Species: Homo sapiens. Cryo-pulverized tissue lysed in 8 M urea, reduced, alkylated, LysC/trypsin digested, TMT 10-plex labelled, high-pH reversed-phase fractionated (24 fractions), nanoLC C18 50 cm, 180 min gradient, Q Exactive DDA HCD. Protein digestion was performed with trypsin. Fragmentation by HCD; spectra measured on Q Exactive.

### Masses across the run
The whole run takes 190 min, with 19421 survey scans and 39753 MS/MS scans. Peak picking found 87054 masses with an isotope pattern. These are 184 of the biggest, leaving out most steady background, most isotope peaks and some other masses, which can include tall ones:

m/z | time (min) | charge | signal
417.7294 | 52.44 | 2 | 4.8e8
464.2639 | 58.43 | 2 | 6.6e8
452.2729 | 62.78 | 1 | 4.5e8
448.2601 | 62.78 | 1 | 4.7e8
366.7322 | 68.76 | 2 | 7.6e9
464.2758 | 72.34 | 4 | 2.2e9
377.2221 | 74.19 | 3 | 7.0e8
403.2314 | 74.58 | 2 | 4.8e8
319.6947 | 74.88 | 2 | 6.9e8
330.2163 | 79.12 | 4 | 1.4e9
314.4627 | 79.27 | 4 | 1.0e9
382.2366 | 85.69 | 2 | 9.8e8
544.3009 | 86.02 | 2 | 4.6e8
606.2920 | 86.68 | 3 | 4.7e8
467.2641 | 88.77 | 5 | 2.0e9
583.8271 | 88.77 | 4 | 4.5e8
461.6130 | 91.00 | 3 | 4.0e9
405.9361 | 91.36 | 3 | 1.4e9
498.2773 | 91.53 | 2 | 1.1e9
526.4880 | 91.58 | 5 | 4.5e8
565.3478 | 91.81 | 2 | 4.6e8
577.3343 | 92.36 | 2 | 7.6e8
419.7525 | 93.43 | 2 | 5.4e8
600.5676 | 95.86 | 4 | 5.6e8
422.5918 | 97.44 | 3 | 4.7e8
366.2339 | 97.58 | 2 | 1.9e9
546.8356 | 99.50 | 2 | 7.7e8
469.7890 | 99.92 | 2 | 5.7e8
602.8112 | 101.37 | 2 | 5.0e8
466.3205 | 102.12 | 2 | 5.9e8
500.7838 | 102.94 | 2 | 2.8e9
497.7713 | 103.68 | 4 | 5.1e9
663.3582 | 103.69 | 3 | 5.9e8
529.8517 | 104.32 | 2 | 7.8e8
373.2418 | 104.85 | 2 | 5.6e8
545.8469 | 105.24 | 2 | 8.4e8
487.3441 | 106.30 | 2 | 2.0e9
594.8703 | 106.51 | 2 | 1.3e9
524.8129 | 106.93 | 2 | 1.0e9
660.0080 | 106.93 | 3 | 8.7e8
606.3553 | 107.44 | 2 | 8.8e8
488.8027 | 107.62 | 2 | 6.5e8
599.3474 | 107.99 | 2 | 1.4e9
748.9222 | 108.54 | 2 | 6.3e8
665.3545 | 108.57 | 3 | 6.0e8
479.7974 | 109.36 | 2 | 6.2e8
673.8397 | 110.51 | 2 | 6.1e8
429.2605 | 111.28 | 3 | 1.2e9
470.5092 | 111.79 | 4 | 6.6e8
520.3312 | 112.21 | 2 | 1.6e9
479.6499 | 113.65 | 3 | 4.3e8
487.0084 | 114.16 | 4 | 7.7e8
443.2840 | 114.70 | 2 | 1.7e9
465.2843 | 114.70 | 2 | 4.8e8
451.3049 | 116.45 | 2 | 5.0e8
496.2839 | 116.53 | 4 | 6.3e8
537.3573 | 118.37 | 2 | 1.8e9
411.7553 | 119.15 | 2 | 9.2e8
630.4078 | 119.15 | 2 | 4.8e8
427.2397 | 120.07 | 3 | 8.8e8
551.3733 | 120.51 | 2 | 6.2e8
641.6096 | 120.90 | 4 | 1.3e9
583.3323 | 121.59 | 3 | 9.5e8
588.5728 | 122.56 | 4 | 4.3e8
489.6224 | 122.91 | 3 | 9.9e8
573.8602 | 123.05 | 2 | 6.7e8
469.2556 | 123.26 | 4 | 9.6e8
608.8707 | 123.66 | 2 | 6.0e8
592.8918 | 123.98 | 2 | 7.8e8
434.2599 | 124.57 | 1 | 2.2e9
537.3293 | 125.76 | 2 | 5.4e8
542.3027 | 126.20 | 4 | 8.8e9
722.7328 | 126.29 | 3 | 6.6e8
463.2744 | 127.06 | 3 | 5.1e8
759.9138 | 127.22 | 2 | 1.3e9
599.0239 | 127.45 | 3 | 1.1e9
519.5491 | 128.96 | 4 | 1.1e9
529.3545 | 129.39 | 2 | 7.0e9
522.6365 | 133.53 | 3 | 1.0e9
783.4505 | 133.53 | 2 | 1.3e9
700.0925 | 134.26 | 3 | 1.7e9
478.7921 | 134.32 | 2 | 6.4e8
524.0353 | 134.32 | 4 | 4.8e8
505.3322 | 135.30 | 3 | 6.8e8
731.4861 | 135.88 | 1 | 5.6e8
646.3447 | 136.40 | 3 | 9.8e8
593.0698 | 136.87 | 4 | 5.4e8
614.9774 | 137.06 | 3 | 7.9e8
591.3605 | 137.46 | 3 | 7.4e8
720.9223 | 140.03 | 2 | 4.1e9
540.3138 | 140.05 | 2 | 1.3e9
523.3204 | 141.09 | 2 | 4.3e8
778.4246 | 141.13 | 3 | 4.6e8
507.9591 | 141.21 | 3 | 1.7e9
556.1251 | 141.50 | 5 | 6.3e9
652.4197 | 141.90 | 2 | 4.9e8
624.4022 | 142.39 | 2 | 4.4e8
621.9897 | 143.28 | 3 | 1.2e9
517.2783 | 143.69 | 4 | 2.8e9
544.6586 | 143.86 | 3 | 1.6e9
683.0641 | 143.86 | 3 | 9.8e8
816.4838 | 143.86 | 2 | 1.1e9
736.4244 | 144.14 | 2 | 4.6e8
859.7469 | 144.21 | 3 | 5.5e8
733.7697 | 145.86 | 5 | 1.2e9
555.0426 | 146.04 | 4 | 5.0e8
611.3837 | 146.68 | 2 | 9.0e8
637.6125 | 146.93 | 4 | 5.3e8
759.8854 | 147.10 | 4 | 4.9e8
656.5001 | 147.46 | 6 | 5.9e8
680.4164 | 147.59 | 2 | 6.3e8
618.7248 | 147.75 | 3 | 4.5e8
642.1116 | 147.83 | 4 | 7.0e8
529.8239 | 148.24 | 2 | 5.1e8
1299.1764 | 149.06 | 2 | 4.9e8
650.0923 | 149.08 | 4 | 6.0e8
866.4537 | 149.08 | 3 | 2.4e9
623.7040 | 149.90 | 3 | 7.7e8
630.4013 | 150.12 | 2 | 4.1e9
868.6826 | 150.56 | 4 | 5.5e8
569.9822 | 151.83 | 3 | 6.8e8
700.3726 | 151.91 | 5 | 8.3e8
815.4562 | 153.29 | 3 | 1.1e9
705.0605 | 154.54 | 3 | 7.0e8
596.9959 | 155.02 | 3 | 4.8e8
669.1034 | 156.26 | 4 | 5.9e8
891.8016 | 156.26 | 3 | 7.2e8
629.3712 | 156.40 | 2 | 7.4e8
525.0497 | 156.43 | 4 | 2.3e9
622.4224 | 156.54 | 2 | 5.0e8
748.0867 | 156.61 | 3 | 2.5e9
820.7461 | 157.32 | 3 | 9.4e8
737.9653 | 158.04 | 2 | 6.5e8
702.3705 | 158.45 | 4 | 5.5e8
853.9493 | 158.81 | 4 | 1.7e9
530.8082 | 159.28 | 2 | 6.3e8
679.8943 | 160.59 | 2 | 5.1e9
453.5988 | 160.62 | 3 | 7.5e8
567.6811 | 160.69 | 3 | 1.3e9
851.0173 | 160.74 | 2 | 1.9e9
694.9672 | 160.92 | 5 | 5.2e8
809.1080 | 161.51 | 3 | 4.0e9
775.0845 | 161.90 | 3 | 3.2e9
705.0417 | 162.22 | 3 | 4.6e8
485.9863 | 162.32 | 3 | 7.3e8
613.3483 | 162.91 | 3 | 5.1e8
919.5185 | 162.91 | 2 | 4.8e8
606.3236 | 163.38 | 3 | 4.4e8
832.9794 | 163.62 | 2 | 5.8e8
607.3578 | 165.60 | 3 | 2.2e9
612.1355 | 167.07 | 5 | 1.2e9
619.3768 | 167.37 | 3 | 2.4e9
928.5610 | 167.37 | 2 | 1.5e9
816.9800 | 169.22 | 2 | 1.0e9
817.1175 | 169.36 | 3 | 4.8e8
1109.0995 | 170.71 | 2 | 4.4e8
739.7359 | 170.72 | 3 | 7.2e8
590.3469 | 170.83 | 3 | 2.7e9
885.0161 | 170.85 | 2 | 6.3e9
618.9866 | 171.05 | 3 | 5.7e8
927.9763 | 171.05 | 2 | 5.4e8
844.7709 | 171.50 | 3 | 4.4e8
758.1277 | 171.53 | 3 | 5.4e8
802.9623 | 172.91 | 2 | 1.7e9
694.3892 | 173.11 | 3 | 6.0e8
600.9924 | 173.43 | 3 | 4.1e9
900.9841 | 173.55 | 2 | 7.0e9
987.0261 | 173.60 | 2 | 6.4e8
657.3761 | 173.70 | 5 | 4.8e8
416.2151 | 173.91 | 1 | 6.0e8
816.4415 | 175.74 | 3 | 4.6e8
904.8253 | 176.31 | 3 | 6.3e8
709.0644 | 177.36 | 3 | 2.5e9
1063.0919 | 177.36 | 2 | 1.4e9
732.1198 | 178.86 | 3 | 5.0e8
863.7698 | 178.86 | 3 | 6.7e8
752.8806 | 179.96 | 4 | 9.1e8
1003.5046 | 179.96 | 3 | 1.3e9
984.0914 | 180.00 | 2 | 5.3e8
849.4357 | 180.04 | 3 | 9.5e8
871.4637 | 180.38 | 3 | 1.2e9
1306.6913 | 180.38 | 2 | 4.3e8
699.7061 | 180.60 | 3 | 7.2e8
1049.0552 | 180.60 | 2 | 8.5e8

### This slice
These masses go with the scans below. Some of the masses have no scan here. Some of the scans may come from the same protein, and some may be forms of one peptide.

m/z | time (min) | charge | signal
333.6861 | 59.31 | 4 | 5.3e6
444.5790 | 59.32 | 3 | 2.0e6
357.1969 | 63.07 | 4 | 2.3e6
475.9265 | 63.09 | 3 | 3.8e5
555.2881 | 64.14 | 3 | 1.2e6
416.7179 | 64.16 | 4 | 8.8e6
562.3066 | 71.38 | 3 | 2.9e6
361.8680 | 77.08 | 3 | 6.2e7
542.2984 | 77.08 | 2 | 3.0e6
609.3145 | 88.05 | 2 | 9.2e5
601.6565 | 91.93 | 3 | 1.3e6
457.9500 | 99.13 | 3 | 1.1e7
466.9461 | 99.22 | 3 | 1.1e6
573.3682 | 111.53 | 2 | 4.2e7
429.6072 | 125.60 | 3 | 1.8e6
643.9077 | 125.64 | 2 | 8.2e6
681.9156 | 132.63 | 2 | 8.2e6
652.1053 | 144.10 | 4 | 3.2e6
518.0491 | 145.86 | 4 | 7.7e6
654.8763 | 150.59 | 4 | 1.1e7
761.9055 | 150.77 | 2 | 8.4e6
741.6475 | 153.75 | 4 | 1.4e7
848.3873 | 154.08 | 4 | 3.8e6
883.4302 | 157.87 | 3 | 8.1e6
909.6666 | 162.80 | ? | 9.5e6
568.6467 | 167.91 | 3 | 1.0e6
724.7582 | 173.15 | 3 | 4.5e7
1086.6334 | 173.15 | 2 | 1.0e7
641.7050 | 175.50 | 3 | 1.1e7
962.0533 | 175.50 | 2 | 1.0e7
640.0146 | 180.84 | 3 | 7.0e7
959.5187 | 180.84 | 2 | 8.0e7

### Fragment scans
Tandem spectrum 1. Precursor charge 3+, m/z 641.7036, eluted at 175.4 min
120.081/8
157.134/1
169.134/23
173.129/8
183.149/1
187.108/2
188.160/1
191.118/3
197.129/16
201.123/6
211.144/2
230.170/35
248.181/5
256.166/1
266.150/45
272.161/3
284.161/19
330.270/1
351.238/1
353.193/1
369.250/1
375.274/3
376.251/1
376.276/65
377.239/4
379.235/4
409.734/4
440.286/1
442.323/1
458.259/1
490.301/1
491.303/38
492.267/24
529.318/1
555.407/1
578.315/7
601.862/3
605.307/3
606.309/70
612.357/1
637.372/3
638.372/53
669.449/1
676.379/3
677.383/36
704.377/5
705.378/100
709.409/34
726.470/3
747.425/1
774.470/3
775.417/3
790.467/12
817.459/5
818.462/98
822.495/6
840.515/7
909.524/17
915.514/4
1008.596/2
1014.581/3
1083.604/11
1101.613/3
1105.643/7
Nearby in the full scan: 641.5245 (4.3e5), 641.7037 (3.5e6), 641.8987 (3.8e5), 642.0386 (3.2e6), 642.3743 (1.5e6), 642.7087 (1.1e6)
Peak labels: 120.081 [imm. F] | 169.134 [internal-PV-28] | 173.129 [internal-SL-28] | 183.149 [internal-LP-28] | 187.108 [internal-VS] | 197.129 [internal-PV] | 201.123 [internal-SL] | 211.144 [internal-LP] | 230.170 [intact tag] | 266.150 [internal-PVS-18] | 272.161 [internal-SLA] | 284.161 [internal-PVS] | 376.276 [y1] | 377.239 [b1] | 491.303 [y2] | 492.267 [b2] | 578.315 [a3] | 606.309 [b3] | 638.372 [y3] | 677.383 [a4] | 705.378 [b4] | 709.409 [y4] | 790.467 [a5] | 818.462 [b5] | 822.495 [y5] | 909.524 [y6] | 915.514 [b6] | 1008.596 [y7] | 1014.581 [b7] | 1083.604 [b8-18] | 1101.613 [b8] | 1105.643 [y8]
Leading candidate: (+229.16)-FDNVLPVSLAFDK(+229.16)
ID confidence: confident, 99%
Source protein: Ubiquitin-like modifier-activating enzyme ATG7 (ATG7, O95352)

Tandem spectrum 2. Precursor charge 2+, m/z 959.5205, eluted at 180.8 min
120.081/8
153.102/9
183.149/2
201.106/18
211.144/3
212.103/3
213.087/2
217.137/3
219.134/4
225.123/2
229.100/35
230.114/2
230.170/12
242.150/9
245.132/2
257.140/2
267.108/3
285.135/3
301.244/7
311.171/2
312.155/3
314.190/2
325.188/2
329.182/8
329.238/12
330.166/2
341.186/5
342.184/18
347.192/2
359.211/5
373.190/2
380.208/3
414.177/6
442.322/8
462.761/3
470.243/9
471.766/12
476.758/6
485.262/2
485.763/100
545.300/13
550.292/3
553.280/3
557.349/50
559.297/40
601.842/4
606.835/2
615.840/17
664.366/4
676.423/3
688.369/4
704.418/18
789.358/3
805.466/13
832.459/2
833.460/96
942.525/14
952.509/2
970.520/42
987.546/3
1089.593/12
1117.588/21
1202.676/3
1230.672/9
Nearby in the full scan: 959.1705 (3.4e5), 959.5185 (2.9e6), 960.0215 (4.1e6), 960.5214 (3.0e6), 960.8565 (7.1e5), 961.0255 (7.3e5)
Peak labels: 120.081 [imm. F] | 183.149 [internal-LP-28] | 201.106 [internal-PM-28] | 211.144 [internal-LP] | 212.103 [internal-QT-18] | 217.137 [internal-ML-28] | 219.134 [y2] | 229.100 [internal-PM] | 230.114 [internal-QT] | 230.170 [intact tag] | 242.150 [internal-LQ] | 245.132 [internal-ML] | 257.140 [internal-HF-28] | 267.108 [internal-EH] | 285.135 [internal-HF] | 301.244 [a1] | 329.182 [y3-18] | 329.238 [b1] | 330.166 [y3-17] | 342.184 [internal-LPM] | 347.192 [y3] | 373.190 [internal-MLQ] | 414.177 [internal-FEH] | 442.322 [b2] | 470.243 [internal-PMLQ] | 550.292 [b7-18^2] | 557.349 [b3] | 559.297 [b7^2] | 606.835 [b8-18^2] | 615.840 [b8^2] | 664.366 [b9^2] | 676.423 [a4] | 688.369 [y6] | 704.418 [b4] | 805.466 [a5] | 833.460 [b5] | 942.525 [a6] | 952.509 [b6-18] | 970.520 [b6] | 1089.593 [a7] | 1117.588 [b7] | 1202.676 [a8] | 1230.672 [b8]
Leading candidate: (+229.16)-VLDFEHFLPMLQTV
ID confidence: confident, 99%
Source protein: Myosin light polypeptide 6 (MYL6, P60660)

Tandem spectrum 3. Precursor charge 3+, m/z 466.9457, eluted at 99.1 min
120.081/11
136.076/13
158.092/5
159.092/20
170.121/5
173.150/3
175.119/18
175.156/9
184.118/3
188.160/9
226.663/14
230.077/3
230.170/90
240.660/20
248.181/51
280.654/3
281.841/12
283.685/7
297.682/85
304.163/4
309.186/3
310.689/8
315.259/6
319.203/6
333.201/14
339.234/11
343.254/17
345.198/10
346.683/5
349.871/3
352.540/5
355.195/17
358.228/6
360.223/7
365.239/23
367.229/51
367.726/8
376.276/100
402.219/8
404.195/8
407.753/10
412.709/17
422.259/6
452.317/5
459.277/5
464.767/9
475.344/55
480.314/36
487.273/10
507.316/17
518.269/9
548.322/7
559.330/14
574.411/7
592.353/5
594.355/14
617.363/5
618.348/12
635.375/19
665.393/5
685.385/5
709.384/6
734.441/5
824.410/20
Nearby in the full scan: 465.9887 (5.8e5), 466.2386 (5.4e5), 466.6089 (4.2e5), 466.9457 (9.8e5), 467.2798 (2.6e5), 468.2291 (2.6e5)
Peak labels: 230.170 [intact tag] | 240.660 [b2^2] | 297.682 [b3^2] | 315.259 [a1] | 333.201 [b4^2] | 343.254 [b1] | 367.726 [y4^2] | 376.276 [y1] | 452.317 [a2] | 480.314 [b2] | 507.316 [y2] | 594.355 [b3] | 617.363 [y3-18] | 618.348 [y3-17] | 635.375 [y3] | 665.393 [b4] | 734.441 [y4]
Leading candidate: (+229.16)-LHNAVQMK(+229.16)
ID confidence: confident, 99%
Source protein: Macoilin (MACO1, Q8N5G2)

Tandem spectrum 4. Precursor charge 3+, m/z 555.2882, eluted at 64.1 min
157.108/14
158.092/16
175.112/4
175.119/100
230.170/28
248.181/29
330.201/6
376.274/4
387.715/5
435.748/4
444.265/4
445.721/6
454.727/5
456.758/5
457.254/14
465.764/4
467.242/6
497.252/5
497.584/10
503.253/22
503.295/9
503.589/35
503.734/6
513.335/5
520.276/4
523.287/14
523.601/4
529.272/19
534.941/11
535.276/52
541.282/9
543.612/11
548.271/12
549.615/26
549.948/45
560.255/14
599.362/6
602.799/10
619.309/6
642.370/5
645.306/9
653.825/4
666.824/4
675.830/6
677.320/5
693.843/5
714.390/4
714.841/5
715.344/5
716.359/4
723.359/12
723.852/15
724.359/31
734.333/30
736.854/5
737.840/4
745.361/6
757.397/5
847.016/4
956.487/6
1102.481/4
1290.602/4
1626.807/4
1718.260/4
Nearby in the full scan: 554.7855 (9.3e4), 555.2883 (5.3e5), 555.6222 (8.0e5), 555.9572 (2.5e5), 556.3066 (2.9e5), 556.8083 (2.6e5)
Peak labels: 157.108 [y1-18] | 158.092 [y1-17] | 175.119 [y1] | 230.170 [intact tag] | 330.201 [y5^2] | 387.715 [y6^2] | 445.721 [b6^2] | 456.758 [y7-18^2] | 457.254 [y7-17^2] | 465.764 [y7^2] | 520.276 [a3] | 548.271 [b3] | 549.615 [precursor-17^3] | 549.948 [precursor-17^3+i] | 560.255 [b8^2] | 619.309 [b4] | 642.370 [y5-17] | 734.333 [b5] | 736.854 [b11-17^2] | 745.361 [b11^2] | 757.397 [y6-17] | 1102.481 [b8-17]
Leading candidate: (+229.16)-GTC(+57.02)ADRDNLTRR
ID confidence: confident, 99%
Source protein: Caspase-6 (CASP6, P55212)

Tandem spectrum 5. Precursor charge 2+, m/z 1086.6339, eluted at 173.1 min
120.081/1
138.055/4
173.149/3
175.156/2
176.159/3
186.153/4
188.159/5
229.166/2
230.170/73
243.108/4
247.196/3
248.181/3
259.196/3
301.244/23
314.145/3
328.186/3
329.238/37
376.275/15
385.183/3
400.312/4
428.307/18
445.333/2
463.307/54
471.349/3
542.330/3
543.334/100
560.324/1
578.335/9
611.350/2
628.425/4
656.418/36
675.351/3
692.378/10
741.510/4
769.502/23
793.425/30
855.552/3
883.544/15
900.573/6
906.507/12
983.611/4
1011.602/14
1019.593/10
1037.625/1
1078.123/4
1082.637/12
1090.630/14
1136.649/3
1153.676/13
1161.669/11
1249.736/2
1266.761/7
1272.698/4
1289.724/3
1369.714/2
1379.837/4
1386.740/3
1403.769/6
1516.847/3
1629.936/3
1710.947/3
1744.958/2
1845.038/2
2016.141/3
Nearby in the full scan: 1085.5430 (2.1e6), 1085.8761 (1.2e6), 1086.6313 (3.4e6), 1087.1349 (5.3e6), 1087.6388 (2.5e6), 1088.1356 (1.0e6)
Peak labels: 230.170 [intact tag] | 243.108 [internal-NQ] | 301.244 [a1] | 314.145 [internal-NQA] | 328.186 [internal-VDL] | 329.238 [b1] | 376.275 [y1] | 385.183 [internal-NQAA] | 400.312 [a2] | 428.307 [b2] | 463.307 [y2] | 543.334 [b3] | 560.324 [y3-18] | 578.335 [y3] | 628.425 [a4] | 656.418 [b4] | 675.351 [y4-17] | 692.378 [y4] | 741.510 [a5] | 769.502 [b5] | 793.425 [y5] | 855.552 [a6] | 883.544 [b6] | 906.507 [y6] | 983.611 [a7] | 1011.602 [b7] | 1019.593 [y7] | 1078.123 [precursor-17^2] | 1082.637 [b8] | 1090.630 [y8] | 1136.649 [b9-17] | 1153.676 [b9] | 1161.669 [y9] | 1249.736 [b10-17] | 1266.761 [b10] | 1272.698 [y10-17] | 1289.724 [y10] | 1379.837 [b11] | 1386.740 [y11-17] | 1403.769 [y11] | 1516.847 [y12] | 1629.936 [y13] | 1744.958 [y14]
Leading candidate: (+229.16)-VVDLLNQAALITNDSK(+229.16)
ID confidence: confident, 99%
Source protein: Symplekin (SYMPK, Q92797)

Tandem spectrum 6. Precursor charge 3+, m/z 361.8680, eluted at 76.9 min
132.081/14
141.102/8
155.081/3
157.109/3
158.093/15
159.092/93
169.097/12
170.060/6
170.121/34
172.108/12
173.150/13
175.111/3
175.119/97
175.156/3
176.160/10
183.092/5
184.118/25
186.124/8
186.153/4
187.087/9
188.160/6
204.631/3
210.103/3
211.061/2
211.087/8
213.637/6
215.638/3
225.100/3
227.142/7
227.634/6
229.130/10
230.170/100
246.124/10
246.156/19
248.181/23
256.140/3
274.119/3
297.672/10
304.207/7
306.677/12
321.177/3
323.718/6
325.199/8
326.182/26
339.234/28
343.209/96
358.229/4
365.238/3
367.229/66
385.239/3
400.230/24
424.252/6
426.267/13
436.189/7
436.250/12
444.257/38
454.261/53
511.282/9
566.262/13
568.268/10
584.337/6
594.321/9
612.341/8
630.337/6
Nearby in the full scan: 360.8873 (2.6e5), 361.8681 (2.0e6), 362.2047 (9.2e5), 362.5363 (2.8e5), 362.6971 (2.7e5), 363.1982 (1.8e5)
Peak labels: 141.102 [internal-PA-28] | 157.109 [y1-18] | 158.093 [y1-17] | 159.092 [imm. W] | 169.097 [internal-PA] | 172.108 [y3^2] | 175.119 [y1] | 184.118 [b1^2] | 227.634 [b2^2] | 229.130 [y2-17] | 230.170 [intact tag] | 246.124 [internal-SW-28] | 246.156 [y2] | 274.119 [internal-SW] | 325.199 [y3-18] | 326.182 [y3-17] | 339.234 [a1] | 343.209 [y3] | 367.229 [b1] | 426.267 [a2] | 436.250 [b2-18] | 444.257 [y4] | 454.261 [b2] | 612.341 [a3] | 630.337 [y5]
Leading candidate: (+229.16)-HSWTPAR
ID confidence: confident, 99%
Source protein: Immunoglobulin lambda variable 7-43 (IGLV7-43, P04211) (or a close relative)

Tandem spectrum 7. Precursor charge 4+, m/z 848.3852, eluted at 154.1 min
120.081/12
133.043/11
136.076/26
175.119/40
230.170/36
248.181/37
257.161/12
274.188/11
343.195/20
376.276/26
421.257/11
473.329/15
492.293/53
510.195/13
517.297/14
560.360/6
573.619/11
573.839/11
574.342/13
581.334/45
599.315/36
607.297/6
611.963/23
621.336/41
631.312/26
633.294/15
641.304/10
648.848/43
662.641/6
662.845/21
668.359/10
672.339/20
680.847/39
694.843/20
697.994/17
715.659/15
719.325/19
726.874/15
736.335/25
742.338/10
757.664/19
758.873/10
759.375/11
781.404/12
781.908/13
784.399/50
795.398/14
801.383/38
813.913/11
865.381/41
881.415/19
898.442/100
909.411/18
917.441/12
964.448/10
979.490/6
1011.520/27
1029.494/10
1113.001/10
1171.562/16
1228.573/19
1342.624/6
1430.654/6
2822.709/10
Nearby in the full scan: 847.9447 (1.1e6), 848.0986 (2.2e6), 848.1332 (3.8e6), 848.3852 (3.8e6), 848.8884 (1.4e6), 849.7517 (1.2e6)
Peak labels: 120.081 [imm. F] | 133.043 [imm. C(cam)] | 136.076 [imm. Y] | 175.119 [y1] | 230.170 [intact tag] | 257.161 [y2-17] | 274.188 [y2] | 421.257 [y3] | 492.293 [y4] | 607.297 [b3] | 621.336 [y5] | 672.339 [b4-64] | 736.335 [b4] | 784.399 [y6] | 801.383 [b5-64] | 865.381 [b5] | 881.415 [y7-17] | 898.442 [y7] | 964.448 [b6] | 1011.520 [y8] | 1029.494 [b7-64] | 1171.562 [y9] | 1228.573 [y10] | 1342.624 [y11]
Leading candidate: (+229.16)-M(+15.99)TEEEVEM(+15.99)LVAGHEDSNGC(+57.02)INYEAFVR
ID confidence: confident, 99%
Source protein: Myosin light polypeptide 6 (MYL6, P60660)

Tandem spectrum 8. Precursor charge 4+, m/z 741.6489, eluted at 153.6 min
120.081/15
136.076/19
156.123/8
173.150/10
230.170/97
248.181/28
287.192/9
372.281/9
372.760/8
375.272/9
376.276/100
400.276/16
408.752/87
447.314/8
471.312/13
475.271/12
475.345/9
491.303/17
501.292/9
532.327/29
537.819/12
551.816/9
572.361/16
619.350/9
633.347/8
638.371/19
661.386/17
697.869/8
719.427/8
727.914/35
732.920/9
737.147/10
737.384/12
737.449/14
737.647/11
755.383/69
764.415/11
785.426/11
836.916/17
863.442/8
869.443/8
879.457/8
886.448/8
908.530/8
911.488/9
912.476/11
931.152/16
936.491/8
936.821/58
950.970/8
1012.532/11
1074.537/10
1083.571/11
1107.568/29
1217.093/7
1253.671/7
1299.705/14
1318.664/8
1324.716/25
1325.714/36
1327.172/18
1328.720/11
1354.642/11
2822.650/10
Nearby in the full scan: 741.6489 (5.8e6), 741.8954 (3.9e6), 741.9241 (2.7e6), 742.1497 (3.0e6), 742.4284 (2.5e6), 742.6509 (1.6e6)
Peak labels: 120.081 [imm. F] | 136.076 [imm. Y] | 230.170 [intact tag] | 376.276 [y1] | 408.752 [b3^2] | 491.303 [y2] | 501.292 [b5^2] | 532.327 [y7^2] | 551.816 [b6^2] | 633.347 [b7^2] | 638.371 [y3] | 697.869 [b8^2] | 719.427 [y4-18] | 727.914 [y10^2] | 737.147 [precursor-18^4] | 755.383 [b9^2] | 785.426 [y11^2] | 836.916 [b10^2] | 863.442 [b18^3] | 886.448 [b11^2] | 950.970 [b12^2] | 1074.537 [y16^2]
Leading candidate: (+229.16)-NK(+229.16)DQGTYEDYVEGLRVFDK(+229.16)
ID confidence: confident, 99%
Source protein: Myosin light polypeptide 6 (MYL6, P60660)

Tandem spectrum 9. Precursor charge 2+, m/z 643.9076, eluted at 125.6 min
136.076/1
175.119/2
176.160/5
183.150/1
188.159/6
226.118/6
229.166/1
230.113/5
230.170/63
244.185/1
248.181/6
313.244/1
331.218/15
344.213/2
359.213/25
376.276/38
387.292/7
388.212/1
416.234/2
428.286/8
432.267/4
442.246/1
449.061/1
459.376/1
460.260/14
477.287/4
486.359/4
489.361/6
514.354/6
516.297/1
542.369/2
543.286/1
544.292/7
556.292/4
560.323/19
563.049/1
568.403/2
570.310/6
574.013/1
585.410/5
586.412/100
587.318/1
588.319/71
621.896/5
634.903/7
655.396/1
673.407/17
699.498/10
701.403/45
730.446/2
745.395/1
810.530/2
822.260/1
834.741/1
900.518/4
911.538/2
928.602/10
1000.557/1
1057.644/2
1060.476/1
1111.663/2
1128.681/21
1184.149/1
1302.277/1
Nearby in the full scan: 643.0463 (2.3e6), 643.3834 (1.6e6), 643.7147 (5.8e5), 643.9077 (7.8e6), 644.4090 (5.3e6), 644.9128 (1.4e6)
Peak labels: 230.113 [internal-TQ] | 230.170 [intact tag] | 331.218 [a1] | 359.213 [b1] | 376.276 [y1] | 432.267 [a2] | 442.246 [b2-18] | 460.260 [b2] | 489.361 [y2] | 560.323 [a3] | 568.403 [y3-18] | 570.310 [b3-18] | 586.412 [y3] | 588.319 [b3] | 634.903 [precursor-18^2] | 673.407 [a4] | 699.498 [y4] | 701.403 [b4] | 810.530 [y5-17] | 911.538 [b6] | 928.602 [y6]
Leading candidate: (+229.16)-ETQIPLK(+229.16)
ID confidence: confident, 99%
Source protein: Cytochrome P450 3A5 (CYP3A5, P20815) (or a close relative)

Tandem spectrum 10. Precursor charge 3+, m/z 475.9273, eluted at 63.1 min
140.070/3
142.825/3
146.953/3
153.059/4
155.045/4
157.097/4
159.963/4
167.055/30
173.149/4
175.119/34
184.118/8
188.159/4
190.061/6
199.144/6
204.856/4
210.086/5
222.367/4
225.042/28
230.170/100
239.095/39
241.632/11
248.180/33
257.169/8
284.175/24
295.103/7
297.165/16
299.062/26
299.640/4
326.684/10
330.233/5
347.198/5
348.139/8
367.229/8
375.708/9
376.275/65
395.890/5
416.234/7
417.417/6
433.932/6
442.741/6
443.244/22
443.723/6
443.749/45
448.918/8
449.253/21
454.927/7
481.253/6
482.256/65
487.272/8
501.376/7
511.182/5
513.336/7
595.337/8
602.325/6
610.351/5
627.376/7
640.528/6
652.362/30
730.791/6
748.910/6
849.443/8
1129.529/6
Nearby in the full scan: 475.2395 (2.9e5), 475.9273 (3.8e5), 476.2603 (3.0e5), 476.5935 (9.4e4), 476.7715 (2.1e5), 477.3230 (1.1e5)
Peak labels: 184.118 [b1^2] | 230.170 [intact tag] | 241.632 [b2^2] | 257.169 [y2^2] | 326.684 [b4^2] | 367.229 [b1] | 376.275 [y1] | 482.256 [b2] | 513.336 [y2] | 595.337 [b3] | 610.351 [y3-17] | 627.376 [y3] | 652.362 [b4] | 849.443 [b6-64]
Leading candidate: (+229.16)-HDIGM(+15.99)NHK(+229.16)
ID confidence: confident, 99%
Source protein: Protein NDRG1 (NDRG1, Q92597)

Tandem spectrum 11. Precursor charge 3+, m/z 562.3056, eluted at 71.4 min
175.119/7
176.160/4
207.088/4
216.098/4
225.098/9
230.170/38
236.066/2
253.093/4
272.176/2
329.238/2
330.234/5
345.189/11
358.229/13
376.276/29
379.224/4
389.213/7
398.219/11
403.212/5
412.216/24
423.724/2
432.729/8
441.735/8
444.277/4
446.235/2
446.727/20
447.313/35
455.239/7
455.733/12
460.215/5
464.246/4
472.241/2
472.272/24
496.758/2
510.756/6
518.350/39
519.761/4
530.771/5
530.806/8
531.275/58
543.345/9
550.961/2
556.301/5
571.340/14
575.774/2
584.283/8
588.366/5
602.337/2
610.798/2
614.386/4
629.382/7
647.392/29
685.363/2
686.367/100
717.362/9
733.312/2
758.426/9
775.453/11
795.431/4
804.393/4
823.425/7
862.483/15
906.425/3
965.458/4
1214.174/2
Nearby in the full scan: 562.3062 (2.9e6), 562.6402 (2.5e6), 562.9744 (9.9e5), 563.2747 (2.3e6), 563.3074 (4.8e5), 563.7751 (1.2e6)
Peak labels: 207.088 [internal-HS-18] | 216.098 [internal-SQ] | 225.098 [internal-HS] | 230.170 [intact tag] | 253.093 [internal-DH] | 330.234 [a1] | 358.229 [b1] | 376.276 [y1] | 379.224 [y5-18^2] | 403.212 [b5-18^2] | 412.216 [b5^2] | 444.277 [a2] | 446.727 [b6-18^2] | 447.313 [y2] | 455.733 [b6^2] | 472.272 [b2] | 510.756 [b7-18^2] | 518.350 [y3] | 519.761 [b7^2] | 543.345 [a3] | 556.301 [precursor-18^3] | 571.340 [b3] | 575.774 [b8-17^2] | 584.283 [b8^2] | 610.798 [b9-18^2] | 629.382 [y4-18] | 647.392 [y4] | 686.367 [b4] | 758.426 [y5-17] | 775.453 [y5] | 795.431 [a5] | 823.425 [b5] | 862.483 [y6]
Leading candidate: (+229.16)-QNVDHSQEAAK(+229.16)
ID confidence: confident, 99%
Source protein: Sulfhydryl oxidase 1 (QSOX1, O00391)

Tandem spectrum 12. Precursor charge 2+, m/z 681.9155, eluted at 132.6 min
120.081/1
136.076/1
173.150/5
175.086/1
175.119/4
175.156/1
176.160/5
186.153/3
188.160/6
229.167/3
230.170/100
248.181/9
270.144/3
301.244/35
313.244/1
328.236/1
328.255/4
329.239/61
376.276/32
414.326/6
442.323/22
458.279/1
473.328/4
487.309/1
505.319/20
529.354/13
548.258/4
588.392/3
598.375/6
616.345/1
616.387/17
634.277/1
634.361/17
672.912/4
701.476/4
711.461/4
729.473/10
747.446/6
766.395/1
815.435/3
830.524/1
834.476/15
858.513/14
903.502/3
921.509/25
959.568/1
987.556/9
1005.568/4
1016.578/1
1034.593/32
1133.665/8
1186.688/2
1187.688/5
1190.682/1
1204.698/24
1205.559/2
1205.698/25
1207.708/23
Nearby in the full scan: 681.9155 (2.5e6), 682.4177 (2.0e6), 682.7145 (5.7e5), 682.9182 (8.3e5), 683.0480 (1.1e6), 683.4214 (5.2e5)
Peak labels: 230.170 [intact tag] | 301.244 [a1] | 329.239 [b1] | 376.276 [y1] | 414.326 [a2] | 442.323 [b2] | 487.309 [y2-18] | 505.319 [y2] | 529.354 [b3] | 588.392 [a4] | 598.375 [b4-18] | 616.345 [y3-18] | 616.387 [b4] | 634.361 [y3] | 672.912 [precursor-18^2] | 701.476 [a5] | 711.461 [b5-18] | 729.473 [b5] | 747.446 [y4] | 830.524 [a6] | 834.476 [y5] | 858.513 [b6] | 903.502 [y6-18] | 921.509 [y6] | 959.568 [a7] | 987.556 [b7] | 1016.578 [y7-18] | 1034.593 [y7]
Leading candidate: (+229.16)-VISSIEQ(+0.98)K(+229.16)
ID confidence: tentative, 50%
Runners-up: (+229.16)-VLSSIEQ(+0.98)K(+229.16) - tentative, 50%
Source protein: 14-3-3 protein sigma (SFN, P31947) (or a close relative)

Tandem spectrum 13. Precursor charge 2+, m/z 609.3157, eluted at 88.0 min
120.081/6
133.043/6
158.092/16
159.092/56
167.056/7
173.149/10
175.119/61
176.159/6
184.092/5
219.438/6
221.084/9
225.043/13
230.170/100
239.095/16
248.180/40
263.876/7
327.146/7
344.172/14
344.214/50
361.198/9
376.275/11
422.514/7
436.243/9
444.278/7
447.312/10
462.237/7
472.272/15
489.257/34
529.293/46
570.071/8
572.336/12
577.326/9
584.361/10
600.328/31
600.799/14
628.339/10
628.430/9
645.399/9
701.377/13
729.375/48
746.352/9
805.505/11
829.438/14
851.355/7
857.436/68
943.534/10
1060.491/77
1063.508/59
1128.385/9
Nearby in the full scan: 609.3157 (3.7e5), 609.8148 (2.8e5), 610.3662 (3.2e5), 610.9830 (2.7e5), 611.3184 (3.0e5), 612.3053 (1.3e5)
Peak labels: 158.092 [y1-17] | 159.092 [imm. W] | 175.119 [y1] | 230.170 [intact tag] | 344.172 [y2-17] | 344.214 [b1] | 361.198 [y2] | 444.278 [a2] | 472.272 [b2] | 489.257 [y3] | 529.293 [b3] | 572.336 [a4] | 600.328 [b4] | 600.799 [precursor-17^2] | 701.377 [a5] | 729.375 [b5] | 746.352 [y6] | 829.438 [a6] | 857.436 [b6]
Leading candidate: (+229.16)-NQGAEQWR
ID confidence: confident, 99%
Source protein: Nck-associated protein 1-like (NCKAP1L, P55160)

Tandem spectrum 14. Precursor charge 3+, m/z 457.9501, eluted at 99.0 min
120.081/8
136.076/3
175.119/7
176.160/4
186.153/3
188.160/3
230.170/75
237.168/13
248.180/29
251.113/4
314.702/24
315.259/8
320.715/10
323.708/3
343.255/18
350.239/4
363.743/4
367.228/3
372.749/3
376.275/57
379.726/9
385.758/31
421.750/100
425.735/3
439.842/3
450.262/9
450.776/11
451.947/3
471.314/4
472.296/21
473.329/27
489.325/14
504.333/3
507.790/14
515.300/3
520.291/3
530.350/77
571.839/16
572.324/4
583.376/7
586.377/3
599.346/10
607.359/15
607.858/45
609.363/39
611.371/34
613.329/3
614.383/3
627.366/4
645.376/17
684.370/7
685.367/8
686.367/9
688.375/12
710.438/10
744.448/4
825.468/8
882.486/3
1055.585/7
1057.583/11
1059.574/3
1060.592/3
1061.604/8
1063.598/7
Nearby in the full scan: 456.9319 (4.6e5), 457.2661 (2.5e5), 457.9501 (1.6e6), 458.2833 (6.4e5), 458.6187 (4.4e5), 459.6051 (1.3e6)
Peak labels: 230.170 [intact tag] | 237.168 [y2^2] | 314.702 [b3^2] | 315.259 [a1] | 343.255 [b1] | 376.275 [y1] | 421.750 [b5^2] | 450.262 [b6^2] | 450.776 [y6^2] | 451.947 [precursor-18^3] | 472.296 [b2] | 473.329 [y2] | 515.300 [y7^2] | 530.350 [y3] | 611.371 [b3-17] | 627.366 [y4-18] | 645.376 [y4] | 710.438 [b4-17] | 744.448 [y5] | 825.468 [b5-17] | 882.486 [b6-17]
Leading candidate: (+229.16)-LERVDGPK(+229.16)
ID confidence: confident, 99%
Source protein: Ras-related GTP-binding protein A (RRAGA, Q7L523) (or a close relative)

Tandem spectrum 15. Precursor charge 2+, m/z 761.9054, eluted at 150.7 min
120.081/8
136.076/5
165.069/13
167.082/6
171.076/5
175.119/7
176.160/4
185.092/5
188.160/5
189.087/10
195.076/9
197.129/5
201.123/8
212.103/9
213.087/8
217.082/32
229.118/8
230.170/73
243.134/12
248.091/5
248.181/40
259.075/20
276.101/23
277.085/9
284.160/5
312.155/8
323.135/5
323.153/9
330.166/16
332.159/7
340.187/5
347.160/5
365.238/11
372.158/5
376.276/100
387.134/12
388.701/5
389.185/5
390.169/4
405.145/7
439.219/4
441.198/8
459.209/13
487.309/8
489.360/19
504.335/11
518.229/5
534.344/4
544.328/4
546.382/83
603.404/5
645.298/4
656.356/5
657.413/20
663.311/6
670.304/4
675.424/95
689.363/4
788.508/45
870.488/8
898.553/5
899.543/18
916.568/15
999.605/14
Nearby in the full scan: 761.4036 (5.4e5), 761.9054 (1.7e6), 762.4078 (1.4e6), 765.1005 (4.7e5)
Peak labels: none
Leading candidate: none found

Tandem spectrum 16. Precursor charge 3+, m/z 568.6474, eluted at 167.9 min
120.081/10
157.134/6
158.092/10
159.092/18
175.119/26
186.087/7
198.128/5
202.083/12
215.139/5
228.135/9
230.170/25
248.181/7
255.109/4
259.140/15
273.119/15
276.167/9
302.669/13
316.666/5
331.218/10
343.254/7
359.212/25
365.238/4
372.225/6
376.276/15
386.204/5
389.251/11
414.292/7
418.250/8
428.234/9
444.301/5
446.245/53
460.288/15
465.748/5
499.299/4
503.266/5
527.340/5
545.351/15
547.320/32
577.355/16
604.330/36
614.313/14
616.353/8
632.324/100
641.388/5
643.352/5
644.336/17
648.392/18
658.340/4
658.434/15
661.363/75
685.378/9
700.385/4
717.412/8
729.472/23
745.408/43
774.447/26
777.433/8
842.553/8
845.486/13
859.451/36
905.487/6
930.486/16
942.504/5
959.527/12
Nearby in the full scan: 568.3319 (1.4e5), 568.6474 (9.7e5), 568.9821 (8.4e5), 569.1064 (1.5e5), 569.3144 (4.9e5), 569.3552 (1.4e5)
Peak labels: 158.092 [y1-17] | 159.092 [imm. W] | 175.119 [y1] | 186.087 [internal-NA] | 202.083 [internal-NS] | 215.139 [internal-IT] | 228.135 [internal-IN] | 230.170 [intact tag] | 255.109 [internal-NSA-18] | 259.140 [y2-17] | 273.119 [internal-NSA] | 276.167 [y2] | 331.218 [a1] | 359.212 [b1] | 372.225 [y3-17] | 386.204 [internal-ALNS] | 389.251 [y3] | 418.250 [a2] | 428.234 [b2-18] | 446.245 [b2] | 460.288 [y4] | 547.320 [y5] | 604.330 [a3] | 614.313 [b3-18] | 632.324 [b3] | 643.352 [y6-18] | 644.336 [y6-17] | 661.363 [y6] | 717.412 [a4] | 745.408 [b4] | 774.447 [y7] | 845.486 [y8] | 859.451 [b5] | 930.486 [b6] | 942.504 [y9-17] | 959.527 [y9]
Leading candidate: (+229.16)-ESWINALNSAITR
ID confidence: confident, 99%
Source protein: Pleckstrin homology domain-containing family O member 1 (PLEKHO1, Q53GL0)

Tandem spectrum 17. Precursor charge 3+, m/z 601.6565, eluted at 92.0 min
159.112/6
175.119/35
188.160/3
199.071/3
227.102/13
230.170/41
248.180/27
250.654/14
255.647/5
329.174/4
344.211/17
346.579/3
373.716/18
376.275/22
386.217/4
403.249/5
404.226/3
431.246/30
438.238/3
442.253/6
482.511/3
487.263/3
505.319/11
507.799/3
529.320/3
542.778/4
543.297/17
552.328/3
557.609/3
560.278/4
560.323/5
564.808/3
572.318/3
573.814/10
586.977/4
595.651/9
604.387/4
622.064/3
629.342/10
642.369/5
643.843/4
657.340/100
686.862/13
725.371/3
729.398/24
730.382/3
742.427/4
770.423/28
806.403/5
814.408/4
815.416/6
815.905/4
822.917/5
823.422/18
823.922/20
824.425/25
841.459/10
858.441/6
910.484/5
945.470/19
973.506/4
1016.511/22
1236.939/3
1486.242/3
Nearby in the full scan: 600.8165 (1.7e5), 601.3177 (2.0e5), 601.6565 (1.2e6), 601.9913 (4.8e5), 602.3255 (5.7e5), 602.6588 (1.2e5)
Peak labels: 175.119 [y1] | 227.102 [internal-PE] | 230.170 [intact tag] | 344.211 [b1] | 373.716 [y6^2] | 386.217 [internal-TQR] | 403.249 [a2] | 431.246 [b2] | 438.238 [y7^2] | 442.253 [y3-17] | 543.297 [y4-17] | 560.323 [y4] | 564.808 [y10-18^2] | 573.814 [y10^2] | 595.651 [precursor-18^3] | 629.342 [a4] | 642.369 [y5-17] | 657.340 [b4] | 686.862 [y12^2] | 729.398 [y6-17] | 730.382 [y13^2] | 742.427 [a5] | 770.423 [b5] | 841.459 [b6] | 858.441 [y7-17] | 910.484 [b7-18] | 945.470 [y8-17] | 1016.511 [y9-17]
Leading candidate: (+229.16)-NSPELASESVTQRR
ID confidence: confident, 99%
Source protein: Supervillin (SVIL, O95425)

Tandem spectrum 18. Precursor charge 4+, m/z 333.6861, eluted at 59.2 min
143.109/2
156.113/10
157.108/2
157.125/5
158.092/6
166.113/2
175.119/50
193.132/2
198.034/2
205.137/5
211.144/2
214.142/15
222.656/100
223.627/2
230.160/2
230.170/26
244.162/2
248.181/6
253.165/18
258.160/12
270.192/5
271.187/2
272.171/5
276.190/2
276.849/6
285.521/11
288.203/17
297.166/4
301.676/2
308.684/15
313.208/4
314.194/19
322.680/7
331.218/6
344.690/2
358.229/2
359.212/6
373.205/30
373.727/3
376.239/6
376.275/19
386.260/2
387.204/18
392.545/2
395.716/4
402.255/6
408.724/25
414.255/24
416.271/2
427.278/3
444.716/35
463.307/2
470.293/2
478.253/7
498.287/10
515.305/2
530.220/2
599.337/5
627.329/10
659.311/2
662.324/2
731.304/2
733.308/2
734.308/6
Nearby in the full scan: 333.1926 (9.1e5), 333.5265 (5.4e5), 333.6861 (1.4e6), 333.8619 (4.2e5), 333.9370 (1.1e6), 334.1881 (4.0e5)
Peak labels: 157.108 [y1-18] | 158.092 [y1-17] | 166.113 [y2^2] | 175.119 [y1] | 214.142 [y3-17^2] | 222.656 [y3^2] | 230.170 [intact tag] | 258.160 [b2^2] | 270.192 [internal-LR] | 313.208 [y2-18] | 314.194 [y2-17] | 322.680 [b3^2] | 331.218 [y2] | 344.690 [y5^2] | 359.212 [b1] | 387.204 [b4^2] | 427.278 [y3-17] | 444.716 [b5^2] | 478.253 [y7-18^2] | 498.287 [b2-17] | 530.220 [internal-REED] | 627.329 [b3-17]
Leading candidate: (+229.16)-EREEDLRR
ID confidence: confident, 99%
Source protein: Ras-related GTP-binding protein A (RRAGA, Q7L523) (or a close relative)

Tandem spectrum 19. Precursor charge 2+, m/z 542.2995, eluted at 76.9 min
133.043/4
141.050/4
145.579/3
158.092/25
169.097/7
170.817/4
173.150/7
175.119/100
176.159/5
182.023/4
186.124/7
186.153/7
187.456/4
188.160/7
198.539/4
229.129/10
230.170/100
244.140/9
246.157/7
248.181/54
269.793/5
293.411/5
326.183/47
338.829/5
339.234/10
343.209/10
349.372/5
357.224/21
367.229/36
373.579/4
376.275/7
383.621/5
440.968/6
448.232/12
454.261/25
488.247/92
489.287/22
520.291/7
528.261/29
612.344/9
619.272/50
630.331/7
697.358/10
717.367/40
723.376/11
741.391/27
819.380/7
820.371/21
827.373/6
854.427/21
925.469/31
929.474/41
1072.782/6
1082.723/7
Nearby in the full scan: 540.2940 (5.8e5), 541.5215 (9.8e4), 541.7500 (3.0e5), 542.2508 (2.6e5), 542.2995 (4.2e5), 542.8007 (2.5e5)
The same neutral mass as scan 6, at another charge and at about the same time. The peaks in common include scan 6's b1, b2, y1, y2, y3 and y5.
Peak labels: 158.092 [y1-17] | 175.119 [y1] | 229.129 [y2-17] | 230.170 [intact tag] | 246.157 [y2] | 326.183 [y3-17] | 339.234 [a1] | 343.209 [y3] | 367.229 [b1] | 454.261 [b2] | 612.344 [a3] | 630.331 [y5] | 717.367 [y6] | 723.376 [b4-18] | 741.391 [b4]
Leading candidate: (+229.16)-HSWTPAR
ID confidence: fairly confident, 95%
Source protein: Immunoglobulin lambda variable 7-43 (IGLV7-43, P04211) (or a close relative)

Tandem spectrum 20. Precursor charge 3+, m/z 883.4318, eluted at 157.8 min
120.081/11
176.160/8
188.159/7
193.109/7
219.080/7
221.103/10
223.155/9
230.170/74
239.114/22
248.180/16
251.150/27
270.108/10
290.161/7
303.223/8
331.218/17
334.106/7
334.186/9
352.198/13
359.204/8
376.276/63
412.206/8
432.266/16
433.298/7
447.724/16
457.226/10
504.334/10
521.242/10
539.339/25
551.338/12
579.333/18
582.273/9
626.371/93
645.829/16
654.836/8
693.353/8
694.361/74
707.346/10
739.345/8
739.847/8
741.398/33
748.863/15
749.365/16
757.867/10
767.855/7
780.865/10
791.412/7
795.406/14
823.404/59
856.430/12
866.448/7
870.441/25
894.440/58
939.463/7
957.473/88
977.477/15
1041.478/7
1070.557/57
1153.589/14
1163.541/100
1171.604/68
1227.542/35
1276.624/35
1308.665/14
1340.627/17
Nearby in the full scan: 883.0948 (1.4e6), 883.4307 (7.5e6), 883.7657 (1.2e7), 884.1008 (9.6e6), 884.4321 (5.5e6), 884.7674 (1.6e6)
Peak labels: 120.081 [imm. F] | 219.080 [internal-AM(+15.99)] | 221.103 [internal-HT-18] | 223.155 [internal-LH-28] | 230.170 [intact tag] | 239.114 [internal-HT] | 251.150 [internal-LH] | 303.223 [a1] | 331.218 [b1] | 334.106 [internal-M(+15.99)AD] | 334.186 [internal-LHT-18] | 352.198 [internal-LHT] | 376.276 [y1] | 432.266 [b2] | 539.339 [y2] | 551.338 [a3] | 579.333 [b3] | 626.371 [y3] | 645.829 [y9-18^2] | 654.836 [y9^2] | 694.361 [b4] | 739.345 [b11^2] | 739.847 [b11^2+i] | 741.398 [y4] | 780.865 [b12-18^2] | 795.406 [y12-18^2] | 823.404 [b5] | 866.448 [a6] | 870.441 [y5] | 894.440 [b6] | 939.463 [y6-18] | 957.473 [y6] | 977.477 [b7-64] | 1041.478 [b7] | 1070.557 [y7] | 1153.589 [y8-18] | 1163.541 [b9-64] | 1171.604 [y8] | 1227.542 [b9] | 1276.624 [b10-64] | 1308.665 [y9] | 1340.627 [b10]
Leading candidate: (+229.16)-TTFDEAM(+15.99)ADLHTLSEDSYK(+229.16)
ID confidence: confident, 99%
Source protein: 14-3-3 protein sigma (SFN, P31947)

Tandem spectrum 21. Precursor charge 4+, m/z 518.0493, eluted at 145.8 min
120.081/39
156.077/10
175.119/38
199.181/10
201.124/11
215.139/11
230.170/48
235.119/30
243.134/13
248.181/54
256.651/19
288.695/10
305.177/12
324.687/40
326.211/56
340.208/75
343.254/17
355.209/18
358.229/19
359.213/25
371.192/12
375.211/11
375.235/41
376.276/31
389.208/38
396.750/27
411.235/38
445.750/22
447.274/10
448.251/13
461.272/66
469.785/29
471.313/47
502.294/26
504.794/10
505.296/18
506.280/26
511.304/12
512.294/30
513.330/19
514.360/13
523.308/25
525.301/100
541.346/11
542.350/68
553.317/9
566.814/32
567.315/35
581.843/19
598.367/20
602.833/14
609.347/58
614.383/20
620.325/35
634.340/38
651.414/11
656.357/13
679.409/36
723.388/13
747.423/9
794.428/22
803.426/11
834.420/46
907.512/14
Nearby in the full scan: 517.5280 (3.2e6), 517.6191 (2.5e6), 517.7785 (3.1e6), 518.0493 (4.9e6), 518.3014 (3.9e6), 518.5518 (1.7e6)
Peak labels: 175.119 [y1] | 201.124 [internal-SL] | 215.139 [internal-LE-28] | 230.170 [intact tag] | 235.119 [internal-PH] | 243.134 [internal-LE] | 256.651 [y4^2] | 305.177 [y5^2] | 340.208 [b4^2] | 343.254 [b1] | 371.192 [internal-LEQ] | 375.235 [y3] | 389.208 [y7-17^2] | 396.750 [b5^2] | 445.750 [y8-17^2] | 461.272 [b6^2] | 471.313 [b2] | 512.294 [y4] | 514.360 [a3] | 525.301 [b7^2] | 542.350 [b3] | 581.843 [b8^2] | 609.347 [y5] | 651.414 [a4] | 679.409 [b4] | 723.388 [y6] | 794.428 [y7] | 907.512 [y8]
Leading candidate: (+229.16)-LQAHLEQLLANPHSLR
ID confidence: confident, 99%
Source protein: Ephrin type-A receptor 1 (EPHA1, P21709)

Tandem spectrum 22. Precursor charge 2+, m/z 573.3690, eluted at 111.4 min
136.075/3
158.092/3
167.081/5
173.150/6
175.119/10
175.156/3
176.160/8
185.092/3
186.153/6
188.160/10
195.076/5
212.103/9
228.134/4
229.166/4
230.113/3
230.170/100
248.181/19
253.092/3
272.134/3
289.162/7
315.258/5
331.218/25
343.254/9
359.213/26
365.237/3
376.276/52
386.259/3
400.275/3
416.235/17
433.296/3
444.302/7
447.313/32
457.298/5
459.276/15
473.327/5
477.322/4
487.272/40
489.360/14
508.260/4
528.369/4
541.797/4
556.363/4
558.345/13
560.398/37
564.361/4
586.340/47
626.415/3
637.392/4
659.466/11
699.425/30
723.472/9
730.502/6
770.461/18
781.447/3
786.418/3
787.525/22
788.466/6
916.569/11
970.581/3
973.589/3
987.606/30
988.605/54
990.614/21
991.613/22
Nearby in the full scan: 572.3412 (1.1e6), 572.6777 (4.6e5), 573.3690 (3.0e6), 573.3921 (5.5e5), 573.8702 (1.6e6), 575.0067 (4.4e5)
Peak labels: 228.134 [internal-GAV] | 230.170 [intact tag] | 331.218 [a1] | 359.213 [b1] | 376.276 [y1] | 416.235 [b2] | 447.313 [y2] | 459.276 [a3] | 487.272 [b3] | 558.345 [a4] | 560.398 [y3] | 564.361 [precursor-18^2] | 586.340 [b4] | 659.466 [y4] | 699.425 [b5] | 730.502 [y5] | 770.461 [b6] | 787.525 [y6]
Leading candidate: (+229.16)-EGAVLAK(+229.16)
ID confidence: confident, 99%
Source protein: Sulfhydryl oxidase 1 (QSOX1, O00391)

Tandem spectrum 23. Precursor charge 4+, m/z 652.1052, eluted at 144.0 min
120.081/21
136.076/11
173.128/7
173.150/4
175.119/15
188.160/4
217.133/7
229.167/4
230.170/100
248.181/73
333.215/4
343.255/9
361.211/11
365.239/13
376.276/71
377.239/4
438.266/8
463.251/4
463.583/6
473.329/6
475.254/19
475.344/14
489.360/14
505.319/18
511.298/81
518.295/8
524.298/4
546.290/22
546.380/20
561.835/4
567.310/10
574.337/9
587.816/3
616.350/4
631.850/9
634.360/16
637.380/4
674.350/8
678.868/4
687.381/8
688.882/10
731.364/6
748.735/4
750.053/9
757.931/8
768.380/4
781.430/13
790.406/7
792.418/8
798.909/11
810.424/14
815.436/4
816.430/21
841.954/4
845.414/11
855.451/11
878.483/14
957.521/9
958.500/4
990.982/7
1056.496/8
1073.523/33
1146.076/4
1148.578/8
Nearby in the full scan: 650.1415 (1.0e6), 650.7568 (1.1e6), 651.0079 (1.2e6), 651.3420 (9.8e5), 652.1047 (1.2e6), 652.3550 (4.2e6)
Peak labels: 120.081 [imm. F] | 230.170 [intact tag] | 333.215 [a1] | 361.211 [b1] | 376.276 [y1] | 475.254 [b2] | 505.319 [y2] | 511.298 [y10^3] | 518.295 [a3] | 546.290 [b3] | 574.337 [y7^2] | 616.350 [y3-18] | 631.850 [y8^2] | 634.360 [y3] | 674.350 [b4] | 731.364 [b5] | 748.735 [y17^3] | 757.931 [y10-17^2] | 781.430 [y4] | 798.909 [b12-17^2] | 815.436 [y11-17^2] | 845.414 [b6] | 855.451 [b13-17^2] | 878.483 [y5] | 957.521 [y14-17^2] | 958.500 [b7] | 1056.496 [b8-17] | 1073.523 [b8]
Leading candidate: (+229.16)-MNAQGNLDLRDRLPFEEK(+229.16) with an M+1 precursor
ID confidence: confident, 99%
Source protein: Supervillin (SVIL, O95425)

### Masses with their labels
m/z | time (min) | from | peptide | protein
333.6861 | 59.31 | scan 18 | (+229.16)-EREEDLRR | RRAGA (or a close relative)
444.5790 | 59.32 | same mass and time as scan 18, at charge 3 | (+229.16)-EREEDLRR | RRAGA (or a close relative)
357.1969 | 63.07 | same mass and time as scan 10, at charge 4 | (+229.16)-HDIGM(+15.99)NHK(+229.16) | NDRG1
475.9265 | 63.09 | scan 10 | (+229.16)-HDIGM(+15.99)NHK(+229.16) | NDRG1
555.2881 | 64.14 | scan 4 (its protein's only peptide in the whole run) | (+229.16)-GTC(+57.02)ADRDNLTRR | CASP6 (rests on one peptide)
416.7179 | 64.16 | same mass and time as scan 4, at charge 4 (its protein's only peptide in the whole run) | (+229.16)-GTC(+57.02)ADRDNLTRR | CASP6 (rests on one peptide)
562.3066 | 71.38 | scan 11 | (+229.16)-QNVDHSQEAAK(+229.16) | QSOX1
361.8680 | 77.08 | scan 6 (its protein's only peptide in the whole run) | (+229.16)-HSWTPAR | IGLV7-43 (or a close relative) (rests on one peptide)
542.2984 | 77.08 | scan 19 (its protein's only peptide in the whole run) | (+229.16)-HSWTPAR | IGLV7-43 (or a close relative) (rests on one peptide)
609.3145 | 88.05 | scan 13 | (+229.16)-NQGAEQWR | NCKAP1L
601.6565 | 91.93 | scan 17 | (+229.16)-NSPELASESVTQRR | SVIL
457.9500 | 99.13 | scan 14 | (+229.16)-LERVDGPK(+229.16) | RRAGA (or a close relative)
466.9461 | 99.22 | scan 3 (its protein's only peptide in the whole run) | (+229.16)-LHNAVQMK(+229.16) | MACO1 (rests on one peptide)
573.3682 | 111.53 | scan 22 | (+229.16)-EGAVLAK(+229.16) | QSOX1
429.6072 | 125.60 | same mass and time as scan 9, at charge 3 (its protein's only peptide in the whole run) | (+229.16)-ETQIPLK(+229.16) | CYP3A5 (or a close relative) (rests on one peptide)
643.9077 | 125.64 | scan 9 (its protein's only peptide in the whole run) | (+229.16)-ETQIPLK(+229.16) | CYP3A5 (or a close relative) (rests on one peptide)
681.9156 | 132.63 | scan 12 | (+229.16)-VISSIEQ(+0.98)K(+229.16) (I or L uncertain) | SFN (or a close relative)
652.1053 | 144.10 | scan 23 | (+229.16)-MNAQGNLDLRDRLPFEEK(+229.16) with an M+1 precursor | SVIL
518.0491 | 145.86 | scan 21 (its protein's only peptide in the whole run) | (+229.16)-LQAHLEQLLANPHSLR | EPHA1 (rests on one peptide)
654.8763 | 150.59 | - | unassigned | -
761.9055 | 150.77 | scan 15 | unassigned | -
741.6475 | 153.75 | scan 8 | (+229.16)-NK(+229.16)DQGTYEDYVEGLRVFDK(+229.16) | MYL6
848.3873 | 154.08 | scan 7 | (+229.16)-M(+15.99)TEEEVEM(+15.99)LVAGHEDSNGC(+57.02)INYEAFVR | MYL6
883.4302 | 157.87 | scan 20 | (+229.16)-TTFDEAM(+15.99)ADLHTLSEDSYK(+229.16) | SFN
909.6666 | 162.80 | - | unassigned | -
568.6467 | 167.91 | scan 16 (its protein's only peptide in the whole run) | (+229.16)-ESWINALNSAITR | PLEKHO1 (rests on one peptide)
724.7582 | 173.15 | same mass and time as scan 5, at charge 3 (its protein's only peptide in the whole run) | (+229.16)-VVDLLNQAALITNDSK(+229.16) | SYMPK (rests on one peptide)
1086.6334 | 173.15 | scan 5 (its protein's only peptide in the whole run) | (+229.16)-VVDLLNQAALITNDSK(+229.16) | SYMPK (rests on one peptide)
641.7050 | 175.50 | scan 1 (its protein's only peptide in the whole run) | (+229.16)-FDNVLPVSLAFDK(+229.16) | ATG7 (rests on one peptide)
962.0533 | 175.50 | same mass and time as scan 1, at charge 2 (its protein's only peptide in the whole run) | (+229.16)-FDNVLPVSLAFDK(+229.16) | ATG7 (rests on one peptide)
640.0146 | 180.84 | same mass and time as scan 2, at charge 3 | (+229.16)-VLDFEHFLPMLQTV | MYL6
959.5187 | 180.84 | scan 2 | (+229.16)-VLDFEHFLPMLQTV | MYL6

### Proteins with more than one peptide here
- Scans 2, 7 and 8: 3 peptides of Myosin light polypeptide 6 (MYL6, P60660). These scans cover residues 64-77, 80-98 and 120-146 of its 151 residues.
- Scans 11 and 22: 2 peptides of Sulfhydryl oxidase 1 (QSOX1, O00391). These scans cover residues 380-386 and 421-431 of its 747 residues.
- Scans 12 and 20: 2 peptides of 14-3-3 protein sigma (SFN, P31947). These scans cover residues 61-68 and 196-214 of its 248 residues. 1 of the peptides could also come from a close relative.
- Scans 14 and 18: 2 peptides of Ras-related GTP-binding protein A (RRAGA, Q7L523). These scans cover residues 143-150 and 300-307 of its 313 residues. Each could also come from a close relative.
- Scans 17 and 23: 2 peptides of Supervillin (SVIL, O95425). These scans cover residues 318-331 and 1023-1040 of its 2214 residues.